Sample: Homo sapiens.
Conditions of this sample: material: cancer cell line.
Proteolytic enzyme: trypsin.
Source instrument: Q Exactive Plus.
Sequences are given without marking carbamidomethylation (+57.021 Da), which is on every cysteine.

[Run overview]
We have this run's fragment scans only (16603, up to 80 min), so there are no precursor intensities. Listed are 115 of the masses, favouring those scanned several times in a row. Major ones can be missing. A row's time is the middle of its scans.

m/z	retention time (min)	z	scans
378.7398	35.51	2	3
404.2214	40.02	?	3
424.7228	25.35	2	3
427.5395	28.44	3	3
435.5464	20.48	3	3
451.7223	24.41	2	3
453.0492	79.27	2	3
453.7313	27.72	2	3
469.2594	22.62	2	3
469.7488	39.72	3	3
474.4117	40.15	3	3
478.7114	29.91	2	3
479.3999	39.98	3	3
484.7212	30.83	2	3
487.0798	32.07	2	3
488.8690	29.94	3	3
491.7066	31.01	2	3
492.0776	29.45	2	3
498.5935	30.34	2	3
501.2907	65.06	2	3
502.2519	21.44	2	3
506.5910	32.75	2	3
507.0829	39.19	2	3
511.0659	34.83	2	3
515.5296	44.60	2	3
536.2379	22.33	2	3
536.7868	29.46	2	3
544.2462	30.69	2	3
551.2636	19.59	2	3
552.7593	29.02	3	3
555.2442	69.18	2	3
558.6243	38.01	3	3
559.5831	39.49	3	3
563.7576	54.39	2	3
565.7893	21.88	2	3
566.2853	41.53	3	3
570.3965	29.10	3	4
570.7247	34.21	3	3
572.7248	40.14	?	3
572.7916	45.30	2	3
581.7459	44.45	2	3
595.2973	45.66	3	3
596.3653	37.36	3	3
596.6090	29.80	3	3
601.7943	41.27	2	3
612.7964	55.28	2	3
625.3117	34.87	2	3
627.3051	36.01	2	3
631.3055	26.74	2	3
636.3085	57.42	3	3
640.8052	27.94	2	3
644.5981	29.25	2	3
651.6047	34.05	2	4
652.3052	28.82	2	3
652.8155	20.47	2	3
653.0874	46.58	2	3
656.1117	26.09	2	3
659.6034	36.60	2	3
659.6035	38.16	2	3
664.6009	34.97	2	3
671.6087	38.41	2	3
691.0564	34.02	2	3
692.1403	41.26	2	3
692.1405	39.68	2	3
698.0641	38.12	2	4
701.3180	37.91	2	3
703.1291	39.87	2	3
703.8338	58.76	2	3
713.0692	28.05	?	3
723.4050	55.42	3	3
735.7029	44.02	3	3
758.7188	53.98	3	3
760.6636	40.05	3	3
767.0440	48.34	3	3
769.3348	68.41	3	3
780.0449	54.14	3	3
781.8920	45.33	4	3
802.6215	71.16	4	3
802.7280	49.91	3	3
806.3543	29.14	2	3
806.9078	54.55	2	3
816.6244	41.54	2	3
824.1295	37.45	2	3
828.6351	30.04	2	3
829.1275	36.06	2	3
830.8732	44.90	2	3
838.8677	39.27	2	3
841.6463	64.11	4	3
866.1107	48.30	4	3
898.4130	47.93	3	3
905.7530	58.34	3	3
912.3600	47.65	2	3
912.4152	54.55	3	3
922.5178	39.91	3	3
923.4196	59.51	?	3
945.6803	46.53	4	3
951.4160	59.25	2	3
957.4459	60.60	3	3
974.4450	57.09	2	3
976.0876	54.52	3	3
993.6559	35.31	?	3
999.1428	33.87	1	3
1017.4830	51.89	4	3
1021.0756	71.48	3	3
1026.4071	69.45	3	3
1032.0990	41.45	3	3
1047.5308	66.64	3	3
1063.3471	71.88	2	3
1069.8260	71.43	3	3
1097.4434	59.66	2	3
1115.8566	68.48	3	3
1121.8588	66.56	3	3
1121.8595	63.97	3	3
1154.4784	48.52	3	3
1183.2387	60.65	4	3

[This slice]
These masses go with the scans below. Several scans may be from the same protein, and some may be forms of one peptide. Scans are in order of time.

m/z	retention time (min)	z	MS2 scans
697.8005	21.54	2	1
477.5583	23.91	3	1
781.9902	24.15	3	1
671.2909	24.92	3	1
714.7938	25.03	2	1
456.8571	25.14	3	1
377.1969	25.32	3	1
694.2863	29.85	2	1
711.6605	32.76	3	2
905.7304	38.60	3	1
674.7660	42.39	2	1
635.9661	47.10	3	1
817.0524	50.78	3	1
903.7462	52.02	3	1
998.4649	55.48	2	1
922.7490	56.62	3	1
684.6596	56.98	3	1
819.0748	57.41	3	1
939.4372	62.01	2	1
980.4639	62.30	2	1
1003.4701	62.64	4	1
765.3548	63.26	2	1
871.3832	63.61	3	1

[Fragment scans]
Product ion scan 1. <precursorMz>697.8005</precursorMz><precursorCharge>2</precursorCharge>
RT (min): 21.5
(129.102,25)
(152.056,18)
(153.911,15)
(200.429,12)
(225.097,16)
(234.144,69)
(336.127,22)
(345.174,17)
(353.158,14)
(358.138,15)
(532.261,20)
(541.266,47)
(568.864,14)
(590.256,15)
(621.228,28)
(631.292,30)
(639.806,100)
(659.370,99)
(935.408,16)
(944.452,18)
Ranking:
1) QSHSES[Phospho]PSLQSK | more likely than not, 75%
2) QSHS[Phospho]ESPSLQSK | less likely, 15%
Same sequence; the site is what is uncertain.
What each peak is for the first candidate:
129.102	y1-H2O
225.097	SH internal
234.144	y2
336.127	b3-NH3
345.174	y3-NH3
353.158	b3
541.266	y10-H3PO4++
590.256	y10++
659.370	y6
935.408	b9-H3PO4
944.452	y9-H3PO4

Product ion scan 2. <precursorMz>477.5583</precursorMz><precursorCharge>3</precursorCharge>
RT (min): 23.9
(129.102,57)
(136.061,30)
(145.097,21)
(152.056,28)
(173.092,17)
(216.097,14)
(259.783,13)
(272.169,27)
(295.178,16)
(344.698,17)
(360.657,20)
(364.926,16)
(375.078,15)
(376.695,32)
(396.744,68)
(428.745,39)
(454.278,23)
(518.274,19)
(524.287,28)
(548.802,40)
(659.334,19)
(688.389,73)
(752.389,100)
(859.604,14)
Ranking:
1) ATNS[Phospho]PKPHM[Oxidation]VPR | highly likely, 90%
What each peak is:
145.097	a2
173.092	b2
272.169	y2
344.698	y6-CH4SO++
376.695	y6++
454.278	y4-CH4SO
518.274	y4
688.389	y6-CH4SO
752.389	y6

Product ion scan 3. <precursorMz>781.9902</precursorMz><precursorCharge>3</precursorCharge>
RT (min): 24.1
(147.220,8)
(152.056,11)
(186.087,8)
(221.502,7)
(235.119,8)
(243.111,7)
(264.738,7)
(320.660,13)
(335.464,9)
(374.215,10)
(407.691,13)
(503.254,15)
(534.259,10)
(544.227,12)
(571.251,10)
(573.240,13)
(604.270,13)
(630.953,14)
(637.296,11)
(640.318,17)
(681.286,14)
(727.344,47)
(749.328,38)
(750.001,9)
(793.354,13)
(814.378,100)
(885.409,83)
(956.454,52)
Ranking:
1) [Gln->pyro-Glu]-QSGT[Phospho]PHAETSSGGQAASSHEQAR | about even, 40%
2) [Gln->pyro-Glu]-QSGTPHAETSS[Phospho]GGQAASSHEQAR | less likely, 15%
3) [Gln->pyro-Glu]-QSGTPHAETS[Phospho]SGGQAASSHEQAR | less likely, 15%
4) [Gln->pyro-Glu]-QS[Phospho]GTPHAETSSGGQAASSHEQAR | less likely, 10%
Same sequence; the site is what is uncertain.
What each peak is for the first candidate:
186.087	GQ internal
235.119	PH internal
320.660	y5++
374.215	y3
407.691	y7++
503.254	y4
573.240	b6-H3PO4
640.318	y5
681.286	b15-H3PO4++
727.344	y6
749.328	parent-H3PO4+++
793.354	y16-NH3++
814.378	y7
885.409	y8
956.454	y9

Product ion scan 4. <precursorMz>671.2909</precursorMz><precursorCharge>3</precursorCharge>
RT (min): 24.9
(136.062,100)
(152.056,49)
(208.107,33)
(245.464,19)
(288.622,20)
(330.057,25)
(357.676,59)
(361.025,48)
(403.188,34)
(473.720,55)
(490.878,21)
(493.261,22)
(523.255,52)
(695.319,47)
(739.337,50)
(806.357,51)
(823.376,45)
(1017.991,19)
Ranking:
1) DTASHVQSS[Phospho]PVQSDSSTAK | about even, 50%
2) DTASHVQS[Phospho]SPVQSDSSTAK | less likely, 10%
Same sequence; the site is what is uncertain.
What each peak is for the first candidate:
403.188	y8-H2O++
493.261	y5
695.319	y7
739.337	b7
806.357	y8-NH3
823.376	y8

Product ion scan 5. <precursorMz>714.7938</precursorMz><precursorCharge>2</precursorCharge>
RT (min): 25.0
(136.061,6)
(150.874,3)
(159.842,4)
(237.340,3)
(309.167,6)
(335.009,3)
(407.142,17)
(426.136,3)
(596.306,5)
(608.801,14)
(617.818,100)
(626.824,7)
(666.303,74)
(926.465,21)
Ranking:
1) S[Phospho]S[Phospho]LGEAKQSSFK | about even, 45%
What each peak is:
335.009	b2
596.306	y5

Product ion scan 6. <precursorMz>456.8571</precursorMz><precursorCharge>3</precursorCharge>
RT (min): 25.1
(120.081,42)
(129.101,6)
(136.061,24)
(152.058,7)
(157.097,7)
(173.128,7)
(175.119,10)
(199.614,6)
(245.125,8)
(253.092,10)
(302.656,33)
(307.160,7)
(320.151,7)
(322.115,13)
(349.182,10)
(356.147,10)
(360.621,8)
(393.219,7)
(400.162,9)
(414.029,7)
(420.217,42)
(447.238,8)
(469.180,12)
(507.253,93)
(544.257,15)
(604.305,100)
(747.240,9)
Ranking:
1) FDHS[Phospho]PTPSASSR | highly likely, 90%
2) FDHSPT[Phospho]PSASSR | less likely, 5%
Same sequence; the site is what is uncertain.
What each peak is for the first candidate:
120.081	immonium F
175.119	y1
245.125	y2-NH3
253.092	DH internal
302.656	y6++
349.182	y3
400.162	b3
420.217	y4
469.180	b4-H3PO4
507.253	y5
604.305	y6

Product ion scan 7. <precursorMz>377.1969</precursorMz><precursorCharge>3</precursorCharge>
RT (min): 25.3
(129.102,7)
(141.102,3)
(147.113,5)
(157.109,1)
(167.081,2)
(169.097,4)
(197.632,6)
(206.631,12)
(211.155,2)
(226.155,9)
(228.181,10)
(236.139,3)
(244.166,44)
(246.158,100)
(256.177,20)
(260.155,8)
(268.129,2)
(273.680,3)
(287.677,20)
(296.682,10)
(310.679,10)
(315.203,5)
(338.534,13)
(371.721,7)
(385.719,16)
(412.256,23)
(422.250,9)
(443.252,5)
Ranking:
1) RVPS[Phospho]PTPAPK | highly likely, 85%
2) RVPSPT[Phospho]PAPK | less likely, 15%
Same sequence; the site is what is uncertain.
What each peak is for the first candidate:
129.102	y1-H2O
141.102	PA-CO internal
147.113	y1
169.097	PA internal
206.631	y4++
226.155	y2-H2O
228.181	a2
244.166	y2
256.177	b2
260.155	b5-H3PO4++
310.679	b6-H3PO4++
315.203	y3
412.256	y4
422.250	b4-H3PO4
443.252	b9-H3PO4++

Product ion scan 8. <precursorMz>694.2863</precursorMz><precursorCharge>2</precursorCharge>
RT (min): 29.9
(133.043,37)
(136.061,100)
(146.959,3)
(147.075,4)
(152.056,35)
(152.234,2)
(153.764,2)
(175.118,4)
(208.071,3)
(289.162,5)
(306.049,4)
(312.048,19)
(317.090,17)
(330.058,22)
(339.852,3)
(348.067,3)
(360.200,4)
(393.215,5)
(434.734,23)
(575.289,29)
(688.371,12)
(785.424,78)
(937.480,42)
Ranking:
1) SSCST[Phospho]PLSQANR | more likely than not, 80%
2) SSCS[Phospho]TPLSQANR | less likely, 10%
3) SS[Phospho]CSTPLSQANR | less likely, 5%
Same sequence; the site is what is uncertain.
What each peak is for the first candidate:
133.043	immonium C(cam)
147.075	a2
175.118	y1
289.162	y2
317.090	b3-H2O
360.200	y3
393.215	y7++
434.734	y8-H3PO4++
575.289	y5
688.371	y6
785.424	y7

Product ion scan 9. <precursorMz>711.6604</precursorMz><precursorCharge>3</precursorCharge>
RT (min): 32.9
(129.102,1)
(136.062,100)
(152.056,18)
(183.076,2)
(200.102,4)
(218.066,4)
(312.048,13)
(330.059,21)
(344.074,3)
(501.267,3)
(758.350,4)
Ranking:
1) AQTPPGPSLSGSKS[Phospho]PCPQEK | less likely, 25%
2) AQT[Phospho]PPGPSLSGSKSPCPQEK | less likely, 15%
3) AQTPPGPSLSGS[Phospho]KSPCPQEK | less likely, 5%
4) AQTPPGPSLS[Phospho]GSKSPCPQEK | less likely, 5%
Same sequence; the site is what is uncertain.
What each peak is for the first candidate:
129.102	y1-H2O
183.076	b2-NH3
200.102	b2
501.267	y4
758.350	y6

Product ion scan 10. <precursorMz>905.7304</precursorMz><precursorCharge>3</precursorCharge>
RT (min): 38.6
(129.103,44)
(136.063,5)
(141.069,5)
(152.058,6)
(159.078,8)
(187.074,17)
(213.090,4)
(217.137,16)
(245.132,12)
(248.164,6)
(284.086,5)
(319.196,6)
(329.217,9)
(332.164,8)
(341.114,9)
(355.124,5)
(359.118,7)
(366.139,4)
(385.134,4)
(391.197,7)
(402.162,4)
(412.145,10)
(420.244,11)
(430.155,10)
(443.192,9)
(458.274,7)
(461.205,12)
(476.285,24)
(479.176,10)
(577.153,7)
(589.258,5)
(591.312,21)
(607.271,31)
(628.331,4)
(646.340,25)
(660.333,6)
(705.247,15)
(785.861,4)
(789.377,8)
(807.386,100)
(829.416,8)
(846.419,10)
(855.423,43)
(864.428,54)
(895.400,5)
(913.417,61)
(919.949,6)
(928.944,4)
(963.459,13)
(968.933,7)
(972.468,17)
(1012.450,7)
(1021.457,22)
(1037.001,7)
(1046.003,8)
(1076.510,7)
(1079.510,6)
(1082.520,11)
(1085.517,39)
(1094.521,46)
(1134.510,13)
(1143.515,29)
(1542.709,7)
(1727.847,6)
Ranking:
1) GEGDAPFSEPGTTSTQRPSS[Phospho]PETATK | more likely than not, 65%
2) GEGDAPFSEPGTTSTQRPS[Phospho]SPETATK | less likely, 15%
Same sequence; the site is what is uncertain.
What each peak is for the first candidate:
129.103	y1-H2O
159.078	a2
187.074	b2
248.164	y2
319.196	y3
341.114	b4-H2O
359.118	b4
402.162	a5
412.145	b5-H2O
420.244	y4
430.155	b5
461.205	PFSE internal
628.331	y6-H2O
646.340	y6
785.861	y14++
864.428	y17-H3PO4++
913.417	y17++
928.944	y18-H3PO4++
968.933	y18-H2O++
972.468	y19-H3PO4++
1012.450	y19-H2O++
1021.457	y19++
1046.003	y20-H3PO4++
1094.521	y21-H3PO4++
1134.510	y21-H2O++
1143.515	y21++
1727.847	y17-H3PO4

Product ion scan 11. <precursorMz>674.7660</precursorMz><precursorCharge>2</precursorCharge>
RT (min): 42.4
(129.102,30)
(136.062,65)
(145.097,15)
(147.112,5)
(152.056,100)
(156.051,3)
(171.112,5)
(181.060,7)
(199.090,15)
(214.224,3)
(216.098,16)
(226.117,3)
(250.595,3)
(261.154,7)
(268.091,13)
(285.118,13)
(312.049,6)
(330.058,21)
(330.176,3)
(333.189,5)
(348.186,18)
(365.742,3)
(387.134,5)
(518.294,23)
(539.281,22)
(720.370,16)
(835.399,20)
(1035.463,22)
Ranking:
1) SQS[Phospho]MDAMGLSNK | almost certain, 99%
What each peak is:
129.102	y1-H2O
147.112	y1
216.098	b2
261.154	y2
285.118	b3-H3PO4
330.176	y3-H2O
348.186	y3
518.294	y5
720.370	y7
835.399	y8
1035.463	y10-H3PO4

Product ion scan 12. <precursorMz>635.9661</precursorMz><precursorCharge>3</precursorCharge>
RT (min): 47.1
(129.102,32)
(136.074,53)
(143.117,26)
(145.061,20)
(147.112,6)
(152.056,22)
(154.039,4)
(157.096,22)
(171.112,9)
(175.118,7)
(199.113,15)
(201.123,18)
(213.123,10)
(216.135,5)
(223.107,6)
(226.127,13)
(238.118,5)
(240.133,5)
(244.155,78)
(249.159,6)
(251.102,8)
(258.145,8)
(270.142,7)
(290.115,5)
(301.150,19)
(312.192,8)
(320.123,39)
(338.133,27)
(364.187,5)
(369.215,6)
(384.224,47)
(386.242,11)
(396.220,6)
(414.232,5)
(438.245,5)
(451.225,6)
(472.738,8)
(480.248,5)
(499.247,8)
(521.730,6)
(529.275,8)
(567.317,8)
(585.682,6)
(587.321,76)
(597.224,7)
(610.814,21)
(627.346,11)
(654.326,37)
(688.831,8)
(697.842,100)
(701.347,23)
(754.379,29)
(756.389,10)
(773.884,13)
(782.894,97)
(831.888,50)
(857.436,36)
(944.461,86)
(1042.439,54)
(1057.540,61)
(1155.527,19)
Ranking:
1) SGVGLSSYLSTEKDAS[Phospho]PK | almost certain, 99%
What each peak is:
129.102	y1-H2O
136.074	immonium Y
143.117	GL-CO internal
145.061	b2
147.112	y1
157.096	y3-H3PO4++
171.112	GL internal
201.123	LS internal
216.135	a3
223.107	SY-CO internal
240.133	EK-H2O internal
251.102	SY internal
258.145	EK internal
290.115	y5-H2O++
301.150	b4
320.123	SSY-H2O internal
338.133	SSY internal
364.187	SYL internal
384.224	y4-H3PO4
386.242	a5
396.220	b5-H2O
414.232	b5
472.738	y9-H3PO4++
499.247	y5-H3PO4
521.730	y9++
529.275	y10-H3PO4++
597.224	y5
610.814	y11-H3PO4++
627.346	y6-H3PO4
654.326	y12-H3PO4++
697.842	y13-H3PO4++
754.379	y14-H3PO4++
756.389	y7-H3PO4
782.894	y15-H3PO4++
831.888	y15++
857.436	y8-H3PO4
944.461	y9-H3PO4
1042.439	y9
1057.540	y10-H3PO4
1155.527	y10

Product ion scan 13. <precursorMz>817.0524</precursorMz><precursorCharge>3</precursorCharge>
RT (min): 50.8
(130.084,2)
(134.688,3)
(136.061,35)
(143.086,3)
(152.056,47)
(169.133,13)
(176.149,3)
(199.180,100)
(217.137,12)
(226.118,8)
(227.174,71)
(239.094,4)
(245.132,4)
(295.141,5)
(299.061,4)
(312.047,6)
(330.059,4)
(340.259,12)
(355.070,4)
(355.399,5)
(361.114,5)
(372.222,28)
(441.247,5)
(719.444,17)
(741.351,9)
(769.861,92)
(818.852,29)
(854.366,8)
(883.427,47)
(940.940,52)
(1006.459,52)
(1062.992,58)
Ranking:
1) LIIMDNLGPEQERDTGQS[Phospho]PQK | highly likely, 85%
What each peak is:
130.084	y1-NH3
199.180	a2
217.137	IM-CO internal
226.118	PQ internal
227.174	b2
245.132	IM internal
340.259	b3
372.222	y3
441.247	y4-H3PO4
741.351	y13-H3PO4++
769.861	y14-H3PO4++
818.852	y14++
883.427	b16-NH3++
940.940	y17-H3PO4++
1006.459	y18-H3PO4++
1062.992	y19-H3PO4++

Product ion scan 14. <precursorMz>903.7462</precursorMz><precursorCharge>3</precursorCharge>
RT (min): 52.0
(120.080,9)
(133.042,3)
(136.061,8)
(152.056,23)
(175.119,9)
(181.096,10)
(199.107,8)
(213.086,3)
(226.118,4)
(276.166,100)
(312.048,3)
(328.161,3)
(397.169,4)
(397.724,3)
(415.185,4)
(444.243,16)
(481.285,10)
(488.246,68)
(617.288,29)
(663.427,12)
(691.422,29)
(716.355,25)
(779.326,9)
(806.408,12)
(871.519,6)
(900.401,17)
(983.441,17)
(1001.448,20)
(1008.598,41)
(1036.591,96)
Ranking:
1) LGPGRPLPTFPTSECTS[Phospho]DVEPDTR | more likely than not, 80%
2) LGPGRPLPTFPTSECT[Phospho]SDVEPDTR | less likely, 5%
Same sequence; the site is what is uncertain.
What each peak is for the first candidate:
120.080	immonium F
133.042	immonium C(cam)
175.119	y1
181.096	PT-H2O internal
199.107	PT internal
213.086	PD internal
276.166	y2
415.185	PTSE internal
481.285	b5
488.246	y4
617.288	y5
663.427	a7
691.422	b7
716.355	y6
871.519	b9-H2O
900.401	y8-H3PO4
1001.448	y9-H3PO4
1008.598	a10
1036.591	b10

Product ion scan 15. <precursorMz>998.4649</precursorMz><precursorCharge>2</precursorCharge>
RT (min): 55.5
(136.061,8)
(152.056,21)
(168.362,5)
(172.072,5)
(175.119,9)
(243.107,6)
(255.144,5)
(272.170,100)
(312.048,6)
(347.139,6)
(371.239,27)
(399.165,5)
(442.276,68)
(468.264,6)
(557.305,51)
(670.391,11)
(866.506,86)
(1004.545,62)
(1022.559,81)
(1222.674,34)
Ranking:
1) AGMSSNQSISS[Phospho]PVLDAVPR | highly likely, 90%
2) AGMSSNQSIS[Phospho]SPVLDAVPR | less likely, 10%
Same sequence; the site is what is uncertain.
What each peak is for the first candidate:
175.119	y1
243.107	NQ internal
255.144	y2-NH3
272.170	y2
347.139	b4
371.239	y3
442.276	y4
468.264	y9-H3PO4++
557.305	y5
670.391	y6
866.506	y8
1022.559	y10-H3PO4
1222.674	y12-H3PO4

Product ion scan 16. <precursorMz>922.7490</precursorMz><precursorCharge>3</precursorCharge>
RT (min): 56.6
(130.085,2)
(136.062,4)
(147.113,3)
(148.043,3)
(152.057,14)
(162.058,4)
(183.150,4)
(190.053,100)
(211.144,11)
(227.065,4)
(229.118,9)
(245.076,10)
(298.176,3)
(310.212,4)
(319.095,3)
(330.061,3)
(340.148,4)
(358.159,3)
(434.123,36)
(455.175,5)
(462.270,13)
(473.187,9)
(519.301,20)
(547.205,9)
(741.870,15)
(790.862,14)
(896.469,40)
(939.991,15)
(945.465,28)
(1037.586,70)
Ranking:
1) [Acetyl]-M[Oxidation]EDLDQSPLVSSSDS[Phospho]PPRPQPAFK | about even, 45%
2) [Acetyl]-M[Oxidation]EDLDQSPLVSS[Phospho]SDSPPRPQPAFK | less likely, 15%
3) [Acetyl]-M[Oxidation]EDLDQSPLVSSS[Phospho]DSPPRPQPAFK | less likely, 15%
4) [Acetyl]-M[Oxidation]EDLDQSPLVS[Phospho]SSDSPPRPQPAFK | less likely, 15%
Same sequence; the site is what is uncertain.
What each peak is for the first candidate:
130.085	y1-NH3
147.113	y1
162.058	a1
183.150	PL-CO internal
190.053	b1
211.144	PL internal
227.065	ED-H2O internal
229.118	DL internal
245.076	ED internal
298.176	SPL internal
310.212	PLV internal
319.095	b2
340.148	EDL-H2O internal
358.159	EDL internal
434.123	b3
462.270	y4
473.187	EDLD internal
519.301	y9++
547.205	b4
741.870	y14-H3PO4++
790.862	y14++
896.469	y17-H3PO4++
939.991	y18-H3PO4++
945.465	y17++
1037.586	y9

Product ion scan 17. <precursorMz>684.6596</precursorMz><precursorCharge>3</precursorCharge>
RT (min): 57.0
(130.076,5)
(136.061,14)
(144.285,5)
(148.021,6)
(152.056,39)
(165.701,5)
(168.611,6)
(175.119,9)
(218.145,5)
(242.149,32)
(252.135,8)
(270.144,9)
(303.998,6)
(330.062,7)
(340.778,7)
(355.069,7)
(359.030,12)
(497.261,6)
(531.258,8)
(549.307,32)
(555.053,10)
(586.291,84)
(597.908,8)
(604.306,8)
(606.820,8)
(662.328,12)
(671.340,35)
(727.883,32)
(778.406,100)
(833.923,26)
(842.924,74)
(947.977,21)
Ranking:
1) S[Phospho]SLETLEDIEENAPLRR | about even, 55%
2) SS[Phospho]LETLEDIEENAPLRR | less likely, 35%
Same sequence; the site is what is uncertain.
What each peak is for the first candidate:
175.119	y1
270.144	b3-H3PO4
549.307	y9++
606.820	y10++
671.340	y11++
727.883	y12++
778.406	y13++
833.923	y14-H2O++
842.924	y14++

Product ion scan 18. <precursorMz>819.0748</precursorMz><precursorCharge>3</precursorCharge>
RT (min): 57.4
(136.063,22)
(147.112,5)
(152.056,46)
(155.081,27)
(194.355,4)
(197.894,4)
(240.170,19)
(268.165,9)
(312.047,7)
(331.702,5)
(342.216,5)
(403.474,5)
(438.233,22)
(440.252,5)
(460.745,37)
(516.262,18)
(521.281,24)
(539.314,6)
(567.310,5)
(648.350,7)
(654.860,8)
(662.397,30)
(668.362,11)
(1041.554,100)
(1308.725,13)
Ranking:
1) TPIQVESS[Phospho]PQPGLPAGEQLEGLK | more likely than not, 70%
2) TPIQVES[Phospho]SPQPGLPAGEQLEGLK | less likely, 15%
Same sequence; the site is what is uncertain.
What each peak is for the first candidate:
147.112	y1
268.165	PGL internal
440.252	b4
521.281	y10++
539.314	b5
567.310	PIQVE internal
654.860	y13++
668.362	b6
1041.554	y10
1308.725	y13

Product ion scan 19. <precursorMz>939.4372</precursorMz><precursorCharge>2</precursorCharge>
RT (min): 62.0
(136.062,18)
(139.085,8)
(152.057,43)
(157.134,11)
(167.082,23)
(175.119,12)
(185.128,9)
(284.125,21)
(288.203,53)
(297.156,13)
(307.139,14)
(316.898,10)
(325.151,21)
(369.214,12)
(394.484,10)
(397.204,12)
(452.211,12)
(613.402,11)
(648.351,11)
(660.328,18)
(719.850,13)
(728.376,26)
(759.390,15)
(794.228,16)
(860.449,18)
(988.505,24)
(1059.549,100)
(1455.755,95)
Ranking:
1) SS[Phospho]PAPADIAQTVQEDLR | more likely than not, 80%
2) S[Phospho]SPAPADIAQTVQEDLR | less likely, 20%
Same sequence; the site is what is uncertain.
What each peak is for the first candidate:
157.134	IA-CO internal
175.119	y1
185.128	IA internal
284.125	PAD internal
288.203	y2
325.151	b4-H3PO4
452.211	PAPAD internal
660.328	y5
728.376	y13++
759.390	y6
860.449	y7
988.505	y8
1059.549	y9
1455.755	y13

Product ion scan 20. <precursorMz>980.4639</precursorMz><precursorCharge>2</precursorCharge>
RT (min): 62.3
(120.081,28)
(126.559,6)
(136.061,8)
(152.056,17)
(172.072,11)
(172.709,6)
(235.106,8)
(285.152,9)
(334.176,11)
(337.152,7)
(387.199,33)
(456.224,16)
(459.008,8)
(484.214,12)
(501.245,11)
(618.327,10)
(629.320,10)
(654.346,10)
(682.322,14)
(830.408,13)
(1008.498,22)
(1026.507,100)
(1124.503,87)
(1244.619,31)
Ranking:
1) GNISFVAFPVSNTNS[Phospho]PTK | about even, 60%
2) GNISFVAFPVSNTNSPT[Phospho]K | less likely, 20%
3) GNISFVAFPVSNT[Phospho]NSPTK | less likely, 10%
Same sequence; the site is what is uncertain.
What each peak is for the first candidate:
120.081	immonium F
172.072	b2
235.106	SF internal
285.152	b3
334.176	SFV internal
501.245	b5-H2O
618.327	b6
629.320	y6-H3PO4
830.408	y8-H3PO4
1026.507	y10-H3PO4
1124.503	y10
1244.619	y12-H3PO4

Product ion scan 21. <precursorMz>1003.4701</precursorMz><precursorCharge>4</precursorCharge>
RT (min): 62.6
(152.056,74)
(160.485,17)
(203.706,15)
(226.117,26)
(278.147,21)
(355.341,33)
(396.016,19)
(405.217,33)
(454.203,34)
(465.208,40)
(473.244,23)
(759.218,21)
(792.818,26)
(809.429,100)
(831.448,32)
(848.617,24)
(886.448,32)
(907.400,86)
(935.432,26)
Ranking:
1) [Gln->pyro-Glu]-QQPQLPRPPTTGGSEGAGAAPCPPNPANSWVPGLS[Phospho]PGGSR | about even, 60%
What each peak is:
226.117	QP internal
405.217	y9-H3PO4++
454.203	y9++
465.208	b4
473.244	y5
809.429	y9-H3PO4
831.448	b7
886.448	y18-H3PO4++
907.400	y9
935.432	y18++

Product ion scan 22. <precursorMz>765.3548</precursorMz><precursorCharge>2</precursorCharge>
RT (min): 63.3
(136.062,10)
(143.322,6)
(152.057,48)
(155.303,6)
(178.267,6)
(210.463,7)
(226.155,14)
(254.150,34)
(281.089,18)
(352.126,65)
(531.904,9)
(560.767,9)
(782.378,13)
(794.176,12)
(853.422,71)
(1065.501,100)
Ranking:
1) S[Phospho]LAIPDAPAFYER | highly likely, 90%
What each peak is:
254.150	b3-H3PO4
281.089	b2
352.126	b3
782.378	y6
853.422	y7
1065.501	y9

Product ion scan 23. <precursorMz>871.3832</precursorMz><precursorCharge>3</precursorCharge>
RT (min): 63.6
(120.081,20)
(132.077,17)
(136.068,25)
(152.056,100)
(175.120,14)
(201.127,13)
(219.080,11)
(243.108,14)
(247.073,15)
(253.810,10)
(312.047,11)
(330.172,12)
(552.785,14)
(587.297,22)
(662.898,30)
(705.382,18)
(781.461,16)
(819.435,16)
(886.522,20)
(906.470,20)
Ranking:
1) DMNQPSSSFFSIS[Phospho]PTSNSSATIAR | more likely than not, 70%
2) DMNQPSSSFFS[Phospho]ISPTSNSSATIAR | less likely, 5%
3) DMNQPS[Phospho]SSFFSISPTSNSSATIAR | less likely, 5%
Same sequence; the site is what is uncertain.
What each peak is for the first candidate:
120.081	immonium F
175.120	y1
219.080	a2
247.073	b2
552.785	y11++
587.297	y12-H3PO4++
705.382	y7
819.435	y8
906.470	y9

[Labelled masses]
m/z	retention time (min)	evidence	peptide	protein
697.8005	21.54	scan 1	QSHSES[Phospho]PSLQSK (site uncertain)	SRRM2
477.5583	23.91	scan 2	ATNS[Phospho]PKPHM[Oxidation]VPR	ANKRD17
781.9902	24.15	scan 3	[Gln->pyro-Glu]-QSGT[Phospho]PHAETSSGGQAASSHEQAR (only a guess)	FLG, a contaminant, if the peptide is right
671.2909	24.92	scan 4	DTASHVQSS[Phospho]PVQSDSSTAK (uncertain)	FLG, a contaminant, if the peptide is right
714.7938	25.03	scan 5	S[Phospho]S[Phospho]LGEAKQSSFK (only a guess)	CRYBG3, if the peptide is right
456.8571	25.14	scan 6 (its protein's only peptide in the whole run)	FDHS[Phospho]PTPSASSR (site uncertain)	CLOCK (rests on one peptide)
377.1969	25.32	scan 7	RVPS[Phospho]PTPAPK (site uncertain)	SRRM2
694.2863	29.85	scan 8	SSCST[Phospho]PLSQANR (site uncertain)	EIF4ENIF1
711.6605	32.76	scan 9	AQTPPGPSLSGSKS[Phospho]PCPQEK (only a guess)	SRRM2, if the peptide is right
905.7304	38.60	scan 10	GEGDAPFSEPGTTSTQRPSS[Phospho]PETATK (uncertain)	SRRM2, if the peptide is right
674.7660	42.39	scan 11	SQS[Phospho]MDAMGLSNK	RAP1GAP (or a close relative)
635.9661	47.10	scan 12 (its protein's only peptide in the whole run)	SGVGLSSYLSTEKDAS[Phospho]PK	SARG (rests on one peptide)
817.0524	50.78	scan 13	LIIMDNLGPEQERDTGQS[Phospho]PQK	SIPA1L3
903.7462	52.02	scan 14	LGPGRPLPTFPTSECTS[Phospho]DVEPDTR (site uncertain)	DDX54
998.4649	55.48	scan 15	AGMSSNQSISS[Phospho]PVLDAVPR (site uncertain)	SRRM2
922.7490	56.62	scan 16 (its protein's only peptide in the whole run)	[Acetyl]-M[Oxidation]EDLDQSPLVSSSDS[Phospho]PPRPQPAFK (site uncertain)	RTN4 (rests on one peptide)
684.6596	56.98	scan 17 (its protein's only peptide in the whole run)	S[Phospho]SLETLEDIEENAPLRR (site uncertain)	CABLES1 (rests on one peptide)
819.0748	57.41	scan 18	TPIQVESS[Phospho]PQPGLPAGEQLEGLK (site uncertain)	CDCA3
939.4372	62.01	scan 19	SS[Phospho]PAPADIAQTVQEDLR (site uncertain)	G3BP1
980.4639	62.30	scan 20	GNISFVAFPVSNTNS[Phospho]PTK (site uncertain)	TFDP2
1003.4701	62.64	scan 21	[Gln->pyro-Glu]-QQPQLPRPPTTGGSEGAGAAPCPPNPANSWVPGLS[Phospho]PGGSR (uncertain)	NHSL3, if the peptide is right
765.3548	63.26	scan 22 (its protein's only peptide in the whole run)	S[Phospho]LAIPDAPAFYER	ENTR1 (rests on one peptide)
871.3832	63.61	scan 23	DMNQPSSSFFSIS[Phospho]PTSNSSATIAR (uncertain)	STAU2, if the peptide is right

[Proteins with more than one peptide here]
- Scans 1, 7 and 15: 3 peptides of Serine/arginine repetitive matrix protein 2 (SRRM2, Q9UQ35). These scans cover residues 1078-1089, 1394-1412 and 2578-2587 of its 2752 residues. Scans 9 and 10 may belong here too.